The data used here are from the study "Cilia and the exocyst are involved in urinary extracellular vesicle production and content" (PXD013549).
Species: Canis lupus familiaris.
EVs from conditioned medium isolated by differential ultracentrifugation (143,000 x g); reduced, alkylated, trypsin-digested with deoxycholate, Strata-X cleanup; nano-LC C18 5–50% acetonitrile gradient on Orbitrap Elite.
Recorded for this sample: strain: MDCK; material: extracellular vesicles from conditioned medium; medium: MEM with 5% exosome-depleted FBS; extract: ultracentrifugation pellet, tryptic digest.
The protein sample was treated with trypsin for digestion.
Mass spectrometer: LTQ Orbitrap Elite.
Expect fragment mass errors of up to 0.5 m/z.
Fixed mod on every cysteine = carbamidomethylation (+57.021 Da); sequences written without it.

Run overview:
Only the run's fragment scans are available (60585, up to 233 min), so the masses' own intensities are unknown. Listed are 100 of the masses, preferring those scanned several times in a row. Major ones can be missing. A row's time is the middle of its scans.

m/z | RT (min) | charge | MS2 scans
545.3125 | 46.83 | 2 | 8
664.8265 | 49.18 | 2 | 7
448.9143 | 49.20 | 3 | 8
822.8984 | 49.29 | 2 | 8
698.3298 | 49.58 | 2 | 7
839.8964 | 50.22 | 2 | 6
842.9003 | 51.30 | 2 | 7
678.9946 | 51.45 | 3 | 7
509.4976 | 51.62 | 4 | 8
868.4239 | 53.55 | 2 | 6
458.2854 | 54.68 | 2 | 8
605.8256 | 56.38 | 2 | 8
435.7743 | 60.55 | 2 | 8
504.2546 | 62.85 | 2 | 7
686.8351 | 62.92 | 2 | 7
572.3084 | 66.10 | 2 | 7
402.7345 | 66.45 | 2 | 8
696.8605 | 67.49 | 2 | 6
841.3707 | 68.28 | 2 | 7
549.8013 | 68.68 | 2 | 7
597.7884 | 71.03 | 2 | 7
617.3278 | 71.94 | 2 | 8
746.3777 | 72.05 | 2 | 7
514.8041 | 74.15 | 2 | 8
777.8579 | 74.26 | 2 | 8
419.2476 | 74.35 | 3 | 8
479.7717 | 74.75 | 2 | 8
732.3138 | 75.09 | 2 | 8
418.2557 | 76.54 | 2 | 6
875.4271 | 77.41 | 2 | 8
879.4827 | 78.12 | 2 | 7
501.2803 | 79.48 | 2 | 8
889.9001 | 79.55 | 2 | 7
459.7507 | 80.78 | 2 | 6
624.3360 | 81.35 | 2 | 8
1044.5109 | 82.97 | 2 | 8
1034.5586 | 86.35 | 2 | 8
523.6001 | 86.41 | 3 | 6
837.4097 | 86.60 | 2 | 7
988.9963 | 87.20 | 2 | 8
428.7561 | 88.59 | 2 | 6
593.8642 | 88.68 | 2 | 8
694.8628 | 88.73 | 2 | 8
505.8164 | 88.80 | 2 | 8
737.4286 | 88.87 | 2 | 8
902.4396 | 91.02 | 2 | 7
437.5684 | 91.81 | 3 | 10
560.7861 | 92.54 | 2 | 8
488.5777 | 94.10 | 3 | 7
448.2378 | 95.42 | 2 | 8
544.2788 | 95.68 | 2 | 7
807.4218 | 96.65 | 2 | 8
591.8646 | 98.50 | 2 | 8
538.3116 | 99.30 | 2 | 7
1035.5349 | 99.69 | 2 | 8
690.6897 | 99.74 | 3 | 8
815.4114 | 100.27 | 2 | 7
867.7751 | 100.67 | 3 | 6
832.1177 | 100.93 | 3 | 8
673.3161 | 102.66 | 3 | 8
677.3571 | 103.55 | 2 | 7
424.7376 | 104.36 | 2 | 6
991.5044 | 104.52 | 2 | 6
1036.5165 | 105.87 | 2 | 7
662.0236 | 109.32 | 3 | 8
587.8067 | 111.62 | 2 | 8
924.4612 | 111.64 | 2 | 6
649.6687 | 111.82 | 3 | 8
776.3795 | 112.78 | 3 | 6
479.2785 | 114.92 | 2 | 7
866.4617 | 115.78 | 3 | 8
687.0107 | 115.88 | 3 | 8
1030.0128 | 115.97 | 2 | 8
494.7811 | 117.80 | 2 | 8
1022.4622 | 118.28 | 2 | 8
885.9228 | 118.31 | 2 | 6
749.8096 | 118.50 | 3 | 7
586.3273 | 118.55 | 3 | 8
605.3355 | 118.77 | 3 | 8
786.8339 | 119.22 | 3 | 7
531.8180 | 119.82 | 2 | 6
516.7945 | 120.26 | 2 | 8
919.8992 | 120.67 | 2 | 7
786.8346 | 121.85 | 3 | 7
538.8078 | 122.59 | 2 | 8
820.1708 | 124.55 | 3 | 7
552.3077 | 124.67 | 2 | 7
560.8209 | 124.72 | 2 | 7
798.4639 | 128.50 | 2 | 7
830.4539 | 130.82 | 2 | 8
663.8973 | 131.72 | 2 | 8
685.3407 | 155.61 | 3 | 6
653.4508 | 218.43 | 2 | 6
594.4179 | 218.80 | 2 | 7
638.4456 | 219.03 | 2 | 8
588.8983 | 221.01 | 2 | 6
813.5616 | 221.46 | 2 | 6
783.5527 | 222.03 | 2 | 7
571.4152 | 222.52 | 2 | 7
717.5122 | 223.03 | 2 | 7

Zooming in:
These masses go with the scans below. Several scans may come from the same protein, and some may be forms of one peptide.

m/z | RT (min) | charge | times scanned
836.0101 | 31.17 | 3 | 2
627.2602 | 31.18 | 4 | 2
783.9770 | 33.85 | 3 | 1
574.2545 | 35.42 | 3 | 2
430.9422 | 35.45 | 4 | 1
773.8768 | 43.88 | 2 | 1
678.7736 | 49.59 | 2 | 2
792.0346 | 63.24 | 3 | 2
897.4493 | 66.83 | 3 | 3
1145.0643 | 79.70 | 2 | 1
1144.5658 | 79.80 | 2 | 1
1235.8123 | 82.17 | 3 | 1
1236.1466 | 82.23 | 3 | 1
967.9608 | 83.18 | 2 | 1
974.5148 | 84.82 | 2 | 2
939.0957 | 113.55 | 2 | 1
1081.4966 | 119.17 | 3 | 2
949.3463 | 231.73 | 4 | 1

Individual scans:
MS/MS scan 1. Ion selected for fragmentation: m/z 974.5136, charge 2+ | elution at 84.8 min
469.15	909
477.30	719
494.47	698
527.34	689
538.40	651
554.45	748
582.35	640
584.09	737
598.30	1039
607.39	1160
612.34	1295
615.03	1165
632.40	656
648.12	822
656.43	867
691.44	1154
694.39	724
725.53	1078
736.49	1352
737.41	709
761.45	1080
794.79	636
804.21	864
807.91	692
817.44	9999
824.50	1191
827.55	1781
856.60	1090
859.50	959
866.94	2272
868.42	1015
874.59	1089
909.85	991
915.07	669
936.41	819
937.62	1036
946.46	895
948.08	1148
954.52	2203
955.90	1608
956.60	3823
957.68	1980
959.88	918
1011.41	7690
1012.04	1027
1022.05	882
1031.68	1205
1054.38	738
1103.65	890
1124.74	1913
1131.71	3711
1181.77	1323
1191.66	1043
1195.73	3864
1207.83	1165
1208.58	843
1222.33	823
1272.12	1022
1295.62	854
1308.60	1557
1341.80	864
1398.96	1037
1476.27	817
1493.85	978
Leading candidate: VNIQGGAIALGHPLGASGCR
Match probability: 99%
From: Acetyl-CoA acetyltransferase 2 (ACAT2, A0A8C0NFX7)
Fragment annotation: b5-H2O 494.47, y12(2+) 598.30, y6 607.39, a7 612.34, b13(2+) 615.03, a8 725.53, b8-NH3 736.49, b8-NH3+i 737.41, y8 817.44, b9 824.50, y9-H2O 936.41, b10 937.62, y9 954.52, y10 1011.41, y11 1124.74, b12 1131.71, y12 1195.73, y13 1308.60, b14 1341.80, b15 1398.96, y16 1493.85

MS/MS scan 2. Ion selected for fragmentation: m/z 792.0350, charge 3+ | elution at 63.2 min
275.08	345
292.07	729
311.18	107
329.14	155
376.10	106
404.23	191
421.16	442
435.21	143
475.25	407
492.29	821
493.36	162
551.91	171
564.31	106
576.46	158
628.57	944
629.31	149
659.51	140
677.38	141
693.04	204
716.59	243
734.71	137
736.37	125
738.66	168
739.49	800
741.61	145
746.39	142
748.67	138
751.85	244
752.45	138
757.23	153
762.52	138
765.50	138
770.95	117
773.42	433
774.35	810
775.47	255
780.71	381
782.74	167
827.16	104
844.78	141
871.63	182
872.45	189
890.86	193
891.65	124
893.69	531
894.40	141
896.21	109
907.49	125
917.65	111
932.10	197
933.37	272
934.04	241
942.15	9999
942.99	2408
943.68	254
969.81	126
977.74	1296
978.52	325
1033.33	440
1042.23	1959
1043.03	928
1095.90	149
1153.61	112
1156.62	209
Leading candidate: YQEAPPSVANNTGPHAASCFGAK
Match probability: 99%
From: Catenin delta 1 (CTNND1, A0A8C0MG83)
Fragment annotation: b2 292.07, b3 421.16, b4 492.29, b4+i 493.36, y14(2+) 716.59, y15(2+) 751.85, b7 773.42, y18(2+) 893.69, y19(2+) 942.15, b9 943.68, y20(2+) 977.74, y21(2+) 1042.23

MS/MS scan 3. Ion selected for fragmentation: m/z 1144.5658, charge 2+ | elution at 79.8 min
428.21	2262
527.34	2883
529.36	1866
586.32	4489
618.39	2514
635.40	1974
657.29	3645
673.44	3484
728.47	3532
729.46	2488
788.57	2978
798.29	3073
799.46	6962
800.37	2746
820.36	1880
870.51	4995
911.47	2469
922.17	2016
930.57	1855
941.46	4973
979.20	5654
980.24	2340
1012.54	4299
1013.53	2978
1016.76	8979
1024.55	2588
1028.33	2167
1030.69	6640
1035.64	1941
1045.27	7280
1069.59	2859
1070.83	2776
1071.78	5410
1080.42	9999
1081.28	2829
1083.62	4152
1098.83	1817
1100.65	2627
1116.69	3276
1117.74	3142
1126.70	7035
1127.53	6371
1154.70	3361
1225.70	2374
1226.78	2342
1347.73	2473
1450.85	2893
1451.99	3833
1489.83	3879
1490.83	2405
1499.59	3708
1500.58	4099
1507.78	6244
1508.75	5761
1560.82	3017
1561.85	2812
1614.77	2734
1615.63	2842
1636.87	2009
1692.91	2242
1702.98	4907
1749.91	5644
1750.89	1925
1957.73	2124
Leading candidate: GAAGPGGAGGGAGPGAAAAAAAAAAGPGAER
Match probability: 99%
From: Alpha-2A adrenergic receptor (ADRA2A, A0A8I3Q7S8)
Fragment annotation: y5 529.36, y6 586.32, b10-H2O 635.40, y7 657.29, y8 728.47, y9 799.46, y9+i 800.37, b13-H2O 820.36, y10 870.51, y25-H2O(2+) 930.57, y11 941.46, y12 1012.54, y12+i 1013.53, y27(2+) 1016.76, y28(2+) 1045.27, y13 1083.62, y14 1154.70, y15 1225.70, b20 1347.73, y18 1450.85, b22 1489.83, y19 1507.78, y19+i 1508.75, b23 1560.82, y22 1692.91, b25 1702.98, y23 1749.91, y23+i 1750.89

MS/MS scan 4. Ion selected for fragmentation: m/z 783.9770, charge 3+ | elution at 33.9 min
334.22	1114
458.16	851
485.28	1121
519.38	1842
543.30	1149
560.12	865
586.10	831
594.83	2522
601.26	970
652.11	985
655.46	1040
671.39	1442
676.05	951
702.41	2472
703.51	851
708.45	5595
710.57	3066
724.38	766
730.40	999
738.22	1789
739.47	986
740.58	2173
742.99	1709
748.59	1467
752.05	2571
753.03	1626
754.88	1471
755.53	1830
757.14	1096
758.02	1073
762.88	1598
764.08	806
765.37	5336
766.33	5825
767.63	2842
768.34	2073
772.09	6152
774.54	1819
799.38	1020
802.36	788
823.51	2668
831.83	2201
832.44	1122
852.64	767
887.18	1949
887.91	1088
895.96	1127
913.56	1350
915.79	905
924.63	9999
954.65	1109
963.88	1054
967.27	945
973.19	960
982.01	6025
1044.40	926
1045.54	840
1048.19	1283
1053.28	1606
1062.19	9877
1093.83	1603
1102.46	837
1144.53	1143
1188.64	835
Leading candidate: QVCDGQQDCASGEDEQHCVK
Match probability: 99%
From: Transmembrane protease serine 4 (A0A8C0MV60)
Fragment annotation: y4 543.30, b5 560.12, y10(2+) 594.83, y5 671.39, y18(3+) 708.45, y12(2+) 710.57, b7-NH3 799.38, y15(2+) 895.96, y16(2+) 924.63, b17(2+) or y17-H2O(2+) 973.19, y17(2+) 982.01, y8 1044.40, y18(2+) 1062.19, b19(2+) or y19-H2O(2+) 1102.46, y10 1188.64

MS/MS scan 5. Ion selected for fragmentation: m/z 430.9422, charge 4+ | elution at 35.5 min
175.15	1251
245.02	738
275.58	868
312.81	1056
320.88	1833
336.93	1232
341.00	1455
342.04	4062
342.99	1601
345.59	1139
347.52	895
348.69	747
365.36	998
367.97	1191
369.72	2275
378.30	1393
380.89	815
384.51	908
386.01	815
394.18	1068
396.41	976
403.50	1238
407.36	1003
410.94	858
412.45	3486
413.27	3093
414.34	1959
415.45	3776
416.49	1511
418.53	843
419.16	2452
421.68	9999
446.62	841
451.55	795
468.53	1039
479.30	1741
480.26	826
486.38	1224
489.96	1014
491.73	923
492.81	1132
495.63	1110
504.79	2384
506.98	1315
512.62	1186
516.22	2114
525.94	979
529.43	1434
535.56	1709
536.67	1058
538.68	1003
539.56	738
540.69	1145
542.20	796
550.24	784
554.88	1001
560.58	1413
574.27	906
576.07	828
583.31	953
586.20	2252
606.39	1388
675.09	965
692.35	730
Leading candidate: FDRGTLHDDNTCNR
Match probability: 95%
From: Integrin beta (ITGB3, A0A8C0S4J3)
Fragment annotation: y1 175.15, b2-H2O 245.02, b3 419.16, b9(2+) 529.43, y4 550.24

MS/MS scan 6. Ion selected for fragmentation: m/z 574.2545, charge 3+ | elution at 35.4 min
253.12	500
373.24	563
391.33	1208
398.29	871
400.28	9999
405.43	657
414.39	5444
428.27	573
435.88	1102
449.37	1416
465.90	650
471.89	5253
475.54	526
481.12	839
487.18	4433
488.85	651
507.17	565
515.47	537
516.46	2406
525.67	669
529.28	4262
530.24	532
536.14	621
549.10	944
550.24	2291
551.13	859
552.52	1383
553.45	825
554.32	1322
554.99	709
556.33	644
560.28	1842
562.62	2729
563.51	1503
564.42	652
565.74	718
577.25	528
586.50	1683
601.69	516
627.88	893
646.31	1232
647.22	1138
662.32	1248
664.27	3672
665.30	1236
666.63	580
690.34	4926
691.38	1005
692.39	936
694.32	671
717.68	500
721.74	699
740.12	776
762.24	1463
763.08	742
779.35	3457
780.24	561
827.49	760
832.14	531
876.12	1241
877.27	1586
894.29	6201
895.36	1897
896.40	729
Leading candidate: FDRGTLHDDNTCNR
Match probability: 99%
From: Integrin beta (ITGB3, A0A8C0S4J3)
Fragment annotation: b10(3+) or a3 391.33, b7(2+) 414.39, b8(2+) 471.89, y12(3+) 487.18, y8(2+) or b13(3+) 516.46, b9(2+) 529.28, y4 550.24, y4+i 551.13, b5-NH3 560.28, b5 577.25, b10(2+) 586.50, b11-H2O(2+) 627.88, y5-H2O 646.31, a6 662.32, y5 664.27, y5+i 665.30, b6 690.34, b6+i 691.38, y6-NH3 762.24, y6-NH3+i 763.08, y6 779.35, y6+i 780.24, b7 827.49, y7-NH3 877.27, y7 894.29, y7+i 895.36

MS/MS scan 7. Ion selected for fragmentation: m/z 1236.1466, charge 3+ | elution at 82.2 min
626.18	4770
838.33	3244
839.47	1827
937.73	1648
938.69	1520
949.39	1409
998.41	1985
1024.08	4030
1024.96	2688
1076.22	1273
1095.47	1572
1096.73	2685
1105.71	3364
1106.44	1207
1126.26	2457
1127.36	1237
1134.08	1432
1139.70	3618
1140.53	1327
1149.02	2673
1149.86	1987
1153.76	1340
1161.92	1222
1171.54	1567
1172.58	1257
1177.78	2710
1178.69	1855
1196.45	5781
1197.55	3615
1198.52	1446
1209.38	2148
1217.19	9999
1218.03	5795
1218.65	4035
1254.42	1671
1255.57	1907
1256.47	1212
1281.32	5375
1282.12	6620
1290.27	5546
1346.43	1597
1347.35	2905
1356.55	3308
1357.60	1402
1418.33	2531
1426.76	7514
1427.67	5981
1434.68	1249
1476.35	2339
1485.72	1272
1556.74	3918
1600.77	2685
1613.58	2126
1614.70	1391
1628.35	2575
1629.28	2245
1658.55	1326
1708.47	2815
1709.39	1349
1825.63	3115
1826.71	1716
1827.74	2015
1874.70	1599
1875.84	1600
Leading candidate: CECGSCVCIQPGSYGDTCEKCPTCPDACTFK with an M+2 precursor
Match probability: 98%
From: Integrin beta (ITGB3, A0A8C0S4J3)
Fragment annotation: y5 626.18, y7 838.33, y7+i 839.47, y15(2+) 937.73, y8 998.41, y17(2+) 1024.08, y18(2+) 1105.71, b9 1126.26, b9+i 1127.36, y19(2+) 1149.02, y20(2+) 1177.78, y10 1196.45, y10+i 1197.55, b10 1254.42, y22(2+) 1290.27, y23(2+) 1346.43, y11 1356.55, y11+i 1357.60, y24(2+) 1426.76, y25(2+) 1476.35, y13 1613.58, y13+i 1614.70, y28(2+) 1628.35, b14 1658.55, y29(2+) 1708.47, y15 1874.70, y15+i 1875.84

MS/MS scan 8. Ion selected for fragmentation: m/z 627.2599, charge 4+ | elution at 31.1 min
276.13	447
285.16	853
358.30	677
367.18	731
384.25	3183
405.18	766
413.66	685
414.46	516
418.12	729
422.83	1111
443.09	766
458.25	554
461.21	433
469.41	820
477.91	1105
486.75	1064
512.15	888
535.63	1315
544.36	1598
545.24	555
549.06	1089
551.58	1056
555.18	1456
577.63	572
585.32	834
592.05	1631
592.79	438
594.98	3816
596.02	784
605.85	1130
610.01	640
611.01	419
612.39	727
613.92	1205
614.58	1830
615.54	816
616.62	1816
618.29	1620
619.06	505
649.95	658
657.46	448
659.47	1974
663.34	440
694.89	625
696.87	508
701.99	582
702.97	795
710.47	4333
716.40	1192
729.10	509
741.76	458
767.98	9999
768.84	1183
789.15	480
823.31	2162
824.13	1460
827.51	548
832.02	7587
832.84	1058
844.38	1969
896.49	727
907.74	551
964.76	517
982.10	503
Relative to scan 4, this peptide measures about 156.10 Da heavier. The peaks in common include that scan's y10(2+), y12(2+) and y17(2+). Moved by the same mass: scan 4's b5 to 716.40 (b6 here).
Leading candidate: RQVCDGQQDCASGEDEQHCVK
Match probability: 99%
From: Transmembrane protease serine 4 (A0A8C0MV60)
Fragment annotation: b2 285.16, b3 384.25, b7(2+) 422.83, b8(2+) 486.75, b4 544.36, b4+i 545.24, y9(2+) 551.58, y14(3+) 555.18, y10(2+) 594.98, b5 659.47, y12(2+) 710.47, b6 716.40, y13(2+) 767.98, b7-NH3 827.51, y14(2+) 832.02, b7 844.38, y17(2+) 982.10

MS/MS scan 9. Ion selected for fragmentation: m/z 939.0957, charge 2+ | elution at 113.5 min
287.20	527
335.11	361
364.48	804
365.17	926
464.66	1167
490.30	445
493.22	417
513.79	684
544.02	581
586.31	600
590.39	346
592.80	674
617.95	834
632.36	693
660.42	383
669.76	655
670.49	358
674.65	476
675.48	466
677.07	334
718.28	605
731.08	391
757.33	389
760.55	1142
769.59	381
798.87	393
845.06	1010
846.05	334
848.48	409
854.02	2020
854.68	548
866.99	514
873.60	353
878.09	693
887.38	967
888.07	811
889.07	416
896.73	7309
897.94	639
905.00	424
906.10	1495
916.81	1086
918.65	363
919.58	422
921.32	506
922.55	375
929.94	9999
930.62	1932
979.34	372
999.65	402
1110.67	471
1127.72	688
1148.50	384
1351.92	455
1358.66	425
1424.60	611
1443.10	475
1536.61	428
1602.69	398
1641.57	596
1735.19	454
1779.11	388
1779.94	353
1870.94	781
Leading candidate: unidentified

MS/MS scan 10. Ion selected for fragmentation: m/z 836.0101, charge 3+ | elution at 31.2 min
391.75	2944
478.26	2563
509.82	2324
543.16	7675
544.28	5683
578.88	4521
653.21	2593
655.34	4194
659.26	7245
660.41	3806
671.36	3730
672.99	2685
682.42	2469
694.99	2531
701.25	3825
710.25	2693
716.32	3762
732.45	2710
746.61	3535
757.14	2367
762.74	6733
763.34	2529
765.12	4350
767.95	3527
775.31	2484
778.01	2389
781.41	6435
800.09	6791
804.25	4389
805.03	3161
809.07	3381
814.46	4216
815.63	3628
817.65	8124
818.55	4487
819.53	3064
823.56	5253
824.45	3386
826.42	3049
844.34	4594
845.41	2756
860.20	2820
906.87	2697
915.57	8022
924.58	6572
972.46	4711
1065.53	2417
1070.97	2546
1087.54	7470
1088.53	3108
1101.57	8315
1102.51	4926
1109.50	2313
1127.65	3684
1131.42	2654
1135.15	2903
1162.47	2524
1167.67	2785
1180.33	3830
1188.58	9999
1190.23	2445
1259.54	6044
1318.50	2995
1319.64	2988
The same neutral mass as scan 8, at another charge and at about the same time. The peaks in common include that scan's b5, b6, b7, y12(2+) and y13(2+).
Leading candidate: RQVCDGQQDCASGEDEQHCVK
Match probability: 99%
From: Transmembrane protease serine 4 (A0A8C0MV60)
Fragment annotation: y4 543.16, y5-H2O 653.21, b5 659.26, b5+i 660.41, y5 671.36, y12(2+) 710.25, b6 716.32, y13(2+) 767.95, b7 844.34, b7+i 845.41, y7 915.57, y16(2+) 924.58, b8 972.46, b9 1087.54, b9+i 1088.53, y9 1101.57, y9+i 1102.51, b19(2+) 1131.42, b20(2+) 1180.33, y10 1188.58, y11 1259.54, b11 1318.50, b11+i 1319.64

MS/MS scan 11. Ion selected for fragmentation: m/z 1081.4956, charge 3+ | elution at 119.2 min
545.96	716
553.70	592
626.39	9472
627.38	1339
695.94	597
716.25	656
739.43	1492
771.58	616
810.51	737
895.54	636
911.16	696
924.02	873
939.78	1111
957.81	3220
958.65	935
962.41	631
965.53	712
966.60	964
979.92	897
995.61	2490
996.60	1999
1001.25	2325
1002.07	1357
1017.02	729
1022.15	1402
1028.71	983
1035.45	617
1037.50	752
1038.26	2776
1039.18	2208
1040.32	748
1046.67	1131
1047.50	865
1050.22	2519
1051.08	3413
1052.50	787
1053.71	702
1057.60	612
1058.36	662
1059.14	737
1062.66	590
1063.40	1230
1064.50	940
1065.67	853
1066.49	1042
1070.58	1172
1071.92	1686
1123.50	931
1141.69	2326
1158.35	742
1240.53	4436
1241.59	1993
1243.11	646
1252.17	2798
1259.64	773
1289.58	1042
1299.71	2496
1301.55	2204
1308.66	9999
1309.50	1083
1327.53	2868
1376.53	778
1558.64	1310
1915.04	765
Leading candidate: GVHSCQQCLAVSPVCAWCSDEALPLGSPR with an M+1 precursor
Match probability: 90%
From: Integrin beta (ITGB3, A0A8C0S4J3)
Fragment annotation: y6 626.39, y6+i 627.38, y7 739.43, y8 810.51, y9 939.78, y17(2+) 957.81, y18(2+) 1001.25, y10-NH3 1037.50, y19(2+) or b18(2+) 1051.08, b9-H2O 1052.50, b9 1070.58, b10-H2O or y11-H2O 1123.50, y11 1141.69, b11 1240.53, b11+i 1241.59, b22-H2O(2+) 1243.11, b22(2+) 1252.17, b23-H2O(2+) or a12 1299.71, y12 1301.55, b23(2+) 1308.66, b12 1327.53, y14 1558.64, y17 1915.04

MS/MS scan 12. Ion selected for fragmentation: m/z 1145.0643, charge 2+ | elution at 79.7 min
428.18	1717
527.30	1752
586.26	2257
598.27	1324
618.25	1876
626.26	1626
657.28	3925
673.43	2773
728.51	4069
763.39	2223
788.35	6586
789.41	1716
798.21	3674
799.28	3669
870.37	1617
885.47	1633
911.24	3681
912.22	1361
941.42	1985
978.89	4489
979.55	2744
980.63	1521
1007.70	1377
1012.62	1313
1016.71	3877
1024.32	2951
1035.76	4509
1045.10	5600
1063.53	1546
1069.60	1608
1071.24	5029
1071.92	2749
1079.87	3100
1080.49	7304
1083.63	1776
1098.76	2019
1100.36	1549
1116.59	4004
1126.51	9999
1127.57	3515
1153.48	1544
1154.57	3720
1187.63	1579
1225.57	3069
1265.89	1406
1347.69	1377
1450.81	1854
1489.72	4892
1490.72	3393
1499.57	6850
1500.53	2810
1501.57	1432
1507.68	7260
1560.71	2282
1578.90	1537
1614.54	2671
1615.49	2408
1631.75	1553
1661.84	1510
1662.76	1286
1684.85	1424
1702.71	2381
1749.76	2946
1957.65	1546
Leading candidate: GAAGPGGAGGGAGPGAAAAAAAAAAGPGAER with an M+1 precursor
Match probability: 99%
From: Alpha-2A adrenergic receptor (ADRA2A, A0A8I3Q7S8)
Fragment annotation: y6 586.26, y7 657.28, y8 728.51, b12-H2O 763.39, y10 870.37, y24(2+) 911.24, y11 941.42, y12 1012.62, y27(2+) 1016.71, y28(2+) 1045.10, b16 1063.53, y29(2+) 1080.49, y13 1083.63, y14 1154.57, y15 1225.57, b20 1347.69, y18 1450.81, b22 1489.72, b22+i 1490.72, y19 1507.68, b23 1560.71, y20 1578.90, b24 1631.75, b25-H2O 1684.85, b25 1702.71, y23 1749.76

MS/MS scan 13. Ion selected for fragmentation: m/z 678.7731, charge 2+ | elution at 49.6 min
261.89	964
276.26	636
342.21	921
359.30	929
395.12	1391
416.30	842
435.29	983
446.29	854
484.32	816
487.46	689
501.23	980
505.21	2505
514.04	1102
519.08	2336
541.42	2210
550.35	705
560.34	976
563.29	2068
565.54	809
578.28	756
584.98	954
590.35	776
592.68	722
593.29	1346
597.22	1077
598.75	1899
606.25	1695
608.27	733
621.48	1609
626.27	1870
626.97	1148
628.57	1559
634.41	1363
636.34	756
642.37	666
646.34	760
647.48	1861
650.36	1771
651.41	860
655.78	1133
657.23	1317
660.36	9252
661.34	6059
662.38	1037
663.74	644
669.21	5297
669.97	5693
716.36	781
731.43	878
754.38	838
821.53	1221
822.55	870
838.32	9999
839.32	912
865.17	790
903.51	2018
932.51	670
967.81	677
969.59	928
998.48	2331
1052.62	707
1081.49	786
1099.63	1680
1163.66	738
Leading candidate: CPTCPDACTFK
Match probability: 99%
From: Integrin beta (ITGB3, A0A8C0S4J3)
Fragment annotation: y2-H2O 276.26, b3 359.30, y3 395.12, b4-H2O 501.23, b4 519.08, y9(2+) 550.35, y10(2+) 598.75, y5-H2O 608.27, y5 626.27, parent-H2O(2+) 669.97, y7 838.32, y7+i 839.32, y8 998.48, y9-H2O 1081.49, y9 1099.63

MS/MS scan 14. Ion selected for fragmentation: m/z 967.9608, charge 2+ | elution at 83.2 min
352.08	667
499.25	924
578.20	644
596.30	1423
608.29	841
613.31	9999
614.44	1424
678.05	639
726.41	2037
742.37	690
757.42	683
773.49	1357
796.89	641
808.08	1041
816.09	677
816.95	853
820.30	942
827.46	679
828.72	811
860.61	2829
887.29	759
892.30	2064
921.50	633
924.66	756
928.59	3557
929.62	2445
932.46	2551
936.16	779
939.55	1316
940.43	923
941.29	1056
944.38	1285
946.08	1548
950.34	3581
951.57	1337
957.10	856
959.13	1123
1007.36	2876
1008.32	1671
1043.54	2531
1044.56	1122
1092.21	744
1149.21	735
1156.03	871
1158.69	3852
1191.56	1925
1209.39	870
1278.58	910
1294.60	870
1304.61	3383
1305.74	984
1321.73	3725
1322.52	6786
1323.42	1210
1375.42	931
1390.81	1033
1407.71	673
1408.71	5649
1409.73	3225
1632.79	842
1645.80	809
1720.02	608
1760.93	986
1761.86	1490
Leading candidate: SQSSHSYDDTTLPLIDR
Match probability: 99%
From: Catenin delta 1 (CTNND1, A0A8C0MG83)
Fragment annotation: a5 or y4-NH3 499.25, y5-NH3 or b6-H2O 596.30, y5 613.31, y5+i 614.44, y6 726.41, y13(2+) 773.49, y14-H2O(2+) 808.08, y14(2+) 816.95, y7 827.46, y15(2+) 860.61, b8 892.30, y16(2+) 924.66, y8 928.59, y8+i 929.62, parent-H2O(2+) 959.13, b9 1007.36, b9+i 1008.32, y9 1043.54, y9+i 1044.56, y10 1158.69, b11 1209.39, b12-H2O or y11-NH3 1304.61, y11 1321.73, b12 1322.52, b12+i 1323.42, y12 1408.71, y12+i 1409.73, y14 1632.79, b15 1645.80, b16 1760.93

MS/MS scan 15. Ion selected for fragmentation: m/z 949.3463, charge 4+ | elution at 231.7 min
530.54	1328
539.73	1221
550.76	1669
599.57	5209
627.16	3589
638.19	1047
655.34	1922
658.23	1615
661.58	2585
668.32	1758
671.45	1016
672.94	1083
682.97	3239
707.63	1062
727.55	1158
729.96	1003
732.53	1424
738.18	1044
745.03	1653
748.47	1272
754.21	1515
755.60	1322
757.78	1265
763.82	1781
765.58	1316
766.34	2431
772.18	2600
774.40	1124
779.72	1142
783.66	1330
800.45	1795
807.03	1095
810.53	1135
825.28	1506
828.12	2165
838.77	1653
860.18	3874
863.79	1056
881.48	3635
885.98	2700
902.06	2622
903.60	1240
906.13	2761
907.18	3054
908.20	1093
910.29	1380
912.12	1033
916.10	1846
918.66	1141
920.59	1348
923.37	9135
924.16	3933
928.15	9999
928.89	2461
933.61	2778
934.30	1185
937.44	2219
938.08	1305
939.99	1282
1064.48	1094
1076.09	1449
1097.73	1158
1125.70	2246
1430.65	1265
Leading candidate: unknown

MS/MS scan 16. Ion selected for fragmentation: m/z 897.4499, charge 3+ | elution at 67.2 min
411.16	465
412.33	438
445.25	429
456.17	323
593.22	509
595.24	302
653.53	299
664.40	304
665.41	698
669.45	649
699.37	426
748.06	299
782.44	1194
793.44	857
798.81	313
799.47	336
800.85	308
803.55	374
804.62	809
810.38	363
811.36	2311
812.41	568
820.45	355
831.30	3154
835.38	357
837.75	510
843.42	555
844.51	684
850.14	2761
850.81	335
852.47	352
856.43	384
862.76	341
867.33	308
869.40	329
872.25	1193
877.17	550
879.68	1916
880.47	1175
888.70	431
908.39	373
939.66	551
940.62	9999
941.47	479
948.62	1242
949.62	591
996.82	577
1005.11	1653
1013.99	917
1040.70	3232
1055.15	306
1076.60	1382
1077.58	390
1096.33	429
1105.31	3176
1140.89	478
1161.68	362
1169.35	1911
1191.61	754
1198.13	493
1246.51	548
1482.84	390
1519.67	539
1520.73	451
Leading candidate: AAGPGGAEAEPPRPQLN(+0.98)GAPGEPAPAGPR
Match probability: 80%
Other possibilities: something unlisted 20%
From: Alpha-2A adrenergic receptor (ADRA2A, A0A8I3Q7S8), if the peptide is right
Fragment annotation: b6 411.16, b8-H2O 593.22, y7 665.41, b10 811.36, b10+i 812.41, y26(3+) 831.30, y17(2+) 843.42, y27(3+) 850.14, b19(2+) 872.25, b11 908.39, y19(2+) 940.62, y10 948.62, y10+i 949.62, y21(2+) 1040.70, y12 1076.60, y12+i 1077.58, y22(2+) 1105.31, b13 1161.68, y24(2+) 1169.35, y13 1191.61

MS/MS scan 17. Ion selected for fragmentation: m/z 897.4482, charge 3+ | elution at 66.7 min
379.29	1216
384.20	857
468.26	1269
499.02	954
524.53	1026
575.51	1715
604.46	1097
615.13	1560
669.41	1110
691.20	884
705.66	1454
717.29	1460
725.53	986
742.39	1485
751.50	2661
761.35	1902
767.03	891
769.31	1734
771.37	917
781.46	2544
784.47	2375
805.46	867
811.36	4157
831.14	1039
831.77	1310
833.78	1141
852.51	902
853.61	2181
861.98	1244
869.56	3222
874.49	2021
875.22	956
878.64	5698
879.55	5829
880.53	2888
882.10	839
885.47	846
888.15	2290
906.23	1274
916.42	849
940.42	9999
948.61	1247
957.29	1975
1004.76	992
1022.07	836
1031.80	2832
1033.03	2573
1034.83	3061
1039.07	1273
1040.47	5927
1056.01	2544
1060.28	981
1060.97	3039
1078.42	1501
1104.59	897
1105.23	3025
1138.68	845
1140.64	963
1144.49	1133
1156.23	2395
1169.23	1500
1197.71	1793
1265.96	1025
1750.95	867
Leading candidate: AAGPGGAEAEPPRPQLN(+0.98)GAPGEPAPAGPR
Match probability: 85%
Other possibilities: something unlisted 15%
From: Alpha-2A adrenergic receptor (ADRA2A, A0A8I3Q7S8)
Fragment annotation: y15(2+) 717.29, b10 811.36, y19(2+) 940.42, y10 948.61, y21(2+) 1040.47, y22(2+) 1105.23, y23(2+) 1140.64, b13-NH3 1144.49, y24(2+) 1169.23, y25(2+) 1197.71

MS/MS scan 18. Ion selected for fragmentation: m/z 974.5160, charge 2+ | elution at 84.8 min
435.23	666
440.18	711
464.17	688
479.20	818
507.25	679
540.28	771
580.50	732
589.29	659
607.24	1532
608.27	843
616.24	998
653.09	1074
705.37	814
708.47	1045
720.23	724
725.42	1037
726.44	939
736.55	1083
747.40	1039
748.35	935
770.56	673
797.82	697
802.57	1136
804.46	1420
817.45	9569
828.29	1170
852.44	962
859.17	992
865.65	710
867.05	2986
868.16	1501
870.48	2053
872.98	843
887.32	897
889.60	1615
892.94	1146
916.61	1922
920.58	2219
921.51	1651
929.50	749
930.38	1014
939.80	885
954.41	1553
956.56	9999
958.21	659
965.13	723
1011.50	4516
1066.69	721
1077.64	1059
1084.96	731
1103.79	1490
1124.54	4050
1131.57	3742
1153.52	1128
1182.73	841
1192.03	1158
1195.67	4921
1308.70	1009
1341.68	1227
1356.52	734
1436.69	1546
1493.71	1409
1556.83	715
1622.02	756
The same precursor as scan 1 and at about the same time. The peaks in common include that scan's y6, y8, y9, y10, y11, y12, y13 and y16.
Leading candidate: VNIQGGAIALGHPLGASGCR
Match probability: 99%
From: Acetyl-CoA acetyltransferase 2 (ACAT2, A0A8C0NFX7)
Fragment annotation: y4 479.20, y6 607.24, y7 720.23, a8 725.42, y16(2+) 747.40, y17-H2O(2+) 802.57, y8 817.45, b10-NH3 920.58, b10-NH3+i 921.51, y9 954.41, y10 1011.50, y11 1124.54, b12 1131.57, y12 1195.67, y13 1308.70, b14 1341.68, y15 1436.69, y16 1493.71, b17 1556.83

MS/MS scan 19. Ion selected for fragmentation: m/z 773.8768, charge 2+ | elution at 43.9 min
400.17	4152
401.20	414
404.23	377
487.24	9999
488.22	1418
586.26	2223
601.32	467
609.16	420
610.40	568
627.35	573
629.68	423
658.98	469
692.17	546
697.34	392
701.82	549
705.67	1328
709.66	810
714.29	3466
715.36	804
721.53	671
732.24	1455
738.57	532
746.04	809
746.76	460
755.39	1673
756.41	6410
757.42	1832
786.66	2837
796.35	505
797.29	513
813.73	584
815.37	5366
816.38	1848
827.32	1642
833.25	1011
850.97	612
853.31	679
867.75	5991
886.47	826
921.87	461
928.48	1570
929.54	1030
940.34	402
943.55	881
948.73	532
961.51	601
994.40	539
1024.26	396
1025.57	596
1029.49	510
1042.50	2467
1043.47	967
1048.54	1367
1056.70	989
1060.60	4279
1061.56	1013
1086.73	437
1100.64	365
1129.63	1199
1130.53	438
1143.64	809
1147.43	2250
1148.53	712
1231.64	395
Leading candidate: GSGDSSQITQVSPQR
Match probability: 99%
From: Integrin beta (ITGB3, A0A8C0S4J3)
Fragment annotation: y3 400.17, y3+i 401.20, b5 404.23, y4 487.24, y4+i 488.22, y5 586.26, y6-NH3 697.34, y13(2+) 701.82, y6 714.29, y6+i 715.36, b8 732.24, y7-H2O 797.29, y7 815.37, y7+i 816.38, b9 833.25, y8 928.48, y8+i 929.54, b11-H2O 1042.50, b11-H2O+i 1043.47, b11 1060.60, b11+i 1061.56, y10 1143.64, b12 1147.43, b12+i 1148.53

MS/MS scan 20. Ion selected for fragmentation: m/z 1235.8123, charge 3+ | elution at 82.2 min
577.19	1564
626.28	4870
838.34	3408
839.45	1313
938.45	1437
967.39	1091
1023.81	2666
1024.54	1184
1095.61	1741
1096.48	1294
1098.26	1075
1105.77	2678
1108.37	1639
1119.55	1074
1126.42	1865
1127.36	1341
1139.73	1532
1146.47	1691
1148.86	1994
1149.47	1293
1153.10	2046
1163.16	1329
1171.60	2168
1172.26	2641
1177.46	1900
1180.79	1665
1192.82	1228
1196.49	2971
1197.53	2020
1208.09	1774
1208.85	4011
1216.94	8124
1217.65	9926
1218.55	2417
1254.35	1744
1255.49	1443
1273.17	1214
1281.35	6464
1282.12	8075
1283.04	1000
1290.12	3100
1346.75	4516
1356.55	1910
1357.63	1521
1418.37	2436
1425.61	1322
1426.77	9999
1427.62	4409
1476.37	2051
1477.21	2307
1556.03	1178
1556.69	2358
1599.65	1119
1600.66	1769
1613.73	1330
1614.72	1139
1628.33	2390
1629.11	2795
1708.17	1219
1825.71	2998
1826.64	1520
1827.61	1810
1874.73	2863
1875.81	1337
Leading candidate: CECGSCVCIQPGSYGDTCEKCPTCPDACTFK with an M+1 precursor
Match probability: 99%
From: Integrin beta (ITGB3, A0A8C0S4J3)
Fragment annotation: y5 626.28, y7 838.34, y7+i 839.45, y17(2+) 1023.81, y18(2+) 1105.77, b9-H2O 1108.37, b9 1126.42, b9+i 1127.36, y19(2+) 1148.86, y20(2+) 1177.46, y10 1196.49, y10+i 1197.53, y21-H2O(2+) 1216.94, b10 1254.35, b10+i 1255.49, y22(2+) 1290.12, y23(2+) 1346.75, y11 1356.55, y11+i 1357.63, y24(2+) 1426.77, y25(2+) 1476.37, y26(2+) 1556.03, y27(2+) 1599.65, y13 1613.73, y13+i 1614.72, y28(2+) 1628.33, y29(2+) 1708.17, y15 1874.73, y15+i 1875.81

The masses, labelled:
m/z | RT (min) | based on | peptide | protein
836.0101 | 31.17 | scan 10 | RQVCDGQQDCASGEDEQHCVK | Transmembrane protease serine 4 (A0A8C0MV60)
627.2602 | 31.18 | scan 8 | RQVCDGQQDCASGEDEQHCVK | Transmembrane protease serine 4 (A0A8C0MV60)
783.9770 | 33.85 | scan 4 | QVCDGQQDCASGEDEQHCVK | Transmembrane protease serine 4 (A0A8C0MV60)
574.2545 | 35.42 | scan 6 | FDRGTLHDDNTCNR | ITGB3
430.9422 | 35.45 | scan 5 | FDRGTLHDDNTCNR | ITGB3
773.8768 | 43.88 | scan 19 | GSGDSSQITQVSPQR | ITGB3
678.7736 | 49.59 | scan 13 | CPTCPDACTFK | ITGB3
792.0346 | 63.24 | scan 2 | YQEAPPSVANNTGPHAASCFGAK | CTNND1
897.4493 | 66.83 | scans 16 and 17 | AAGPGGAEAEPPRPQLN(+0.98)GAPGEPAPAGPR | ADRA2A
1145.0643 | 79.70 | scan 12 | GAAGPGGAGGGAGPGAAAAAAAAAAGPGAER with an M+1 precursor | ADRA2A
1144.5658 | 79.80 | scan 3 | GAAGPGGAGGGAGPGAAAAAAAAAAGPGAER | ADRA2A
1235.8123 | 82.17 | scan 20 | CECGSCVCIQPGSYGDTCEKCPTCPDACTFK with an M+1 precursor | ITGB3
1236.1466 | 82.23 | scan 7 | CECGSCVCIQPGSYGDTCEKCPTCPDACTFK with an M+2 precursor | ITGB3
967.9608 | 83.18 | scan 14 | SQSSHSYDDTTLPLIDR | CTNND1
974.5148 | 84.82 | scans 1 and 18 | VNIQGGAIALGHPLGASGCR | ACAT2
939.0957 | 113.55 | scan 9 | unknown | -
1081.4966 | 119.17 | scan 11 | GVHSCQQCLAVSPVCAWCSDEALPLGSPR with an M+1 precursor | ITGB3
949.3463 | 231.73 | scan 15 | unknown | -

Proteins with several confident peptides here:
- Scans 2 and 14: 2 peptides of Catenin delta 1 (CTNND1, A0A8C0MG83). These scans cover residues 600-622 and 859-875 of its 989 residues.
- Scans 3, 12 and 17: 2 peptides of Alpha-2A adrenergic receptor (ADRA2A, A0A8I3Q7S8). These scans cover residues 216-244 and 300-330 of its 427 residues. Scan 16 may belong here too.
- Scans 4, 8 and 10: 2 peptides of Transmembrane protease serine 4 (A0A8C0MV60). These scans cover residues 74-94 of its 437 residues.
- Scans 5, 6, 7, 11, 13, 19 and 20: 5 peptides of Integrin beta (ITGB3, A0A8C0S4J3). These scans cover residues 166-194, 230-244, 738-768 and 777-790 of its 919 residues.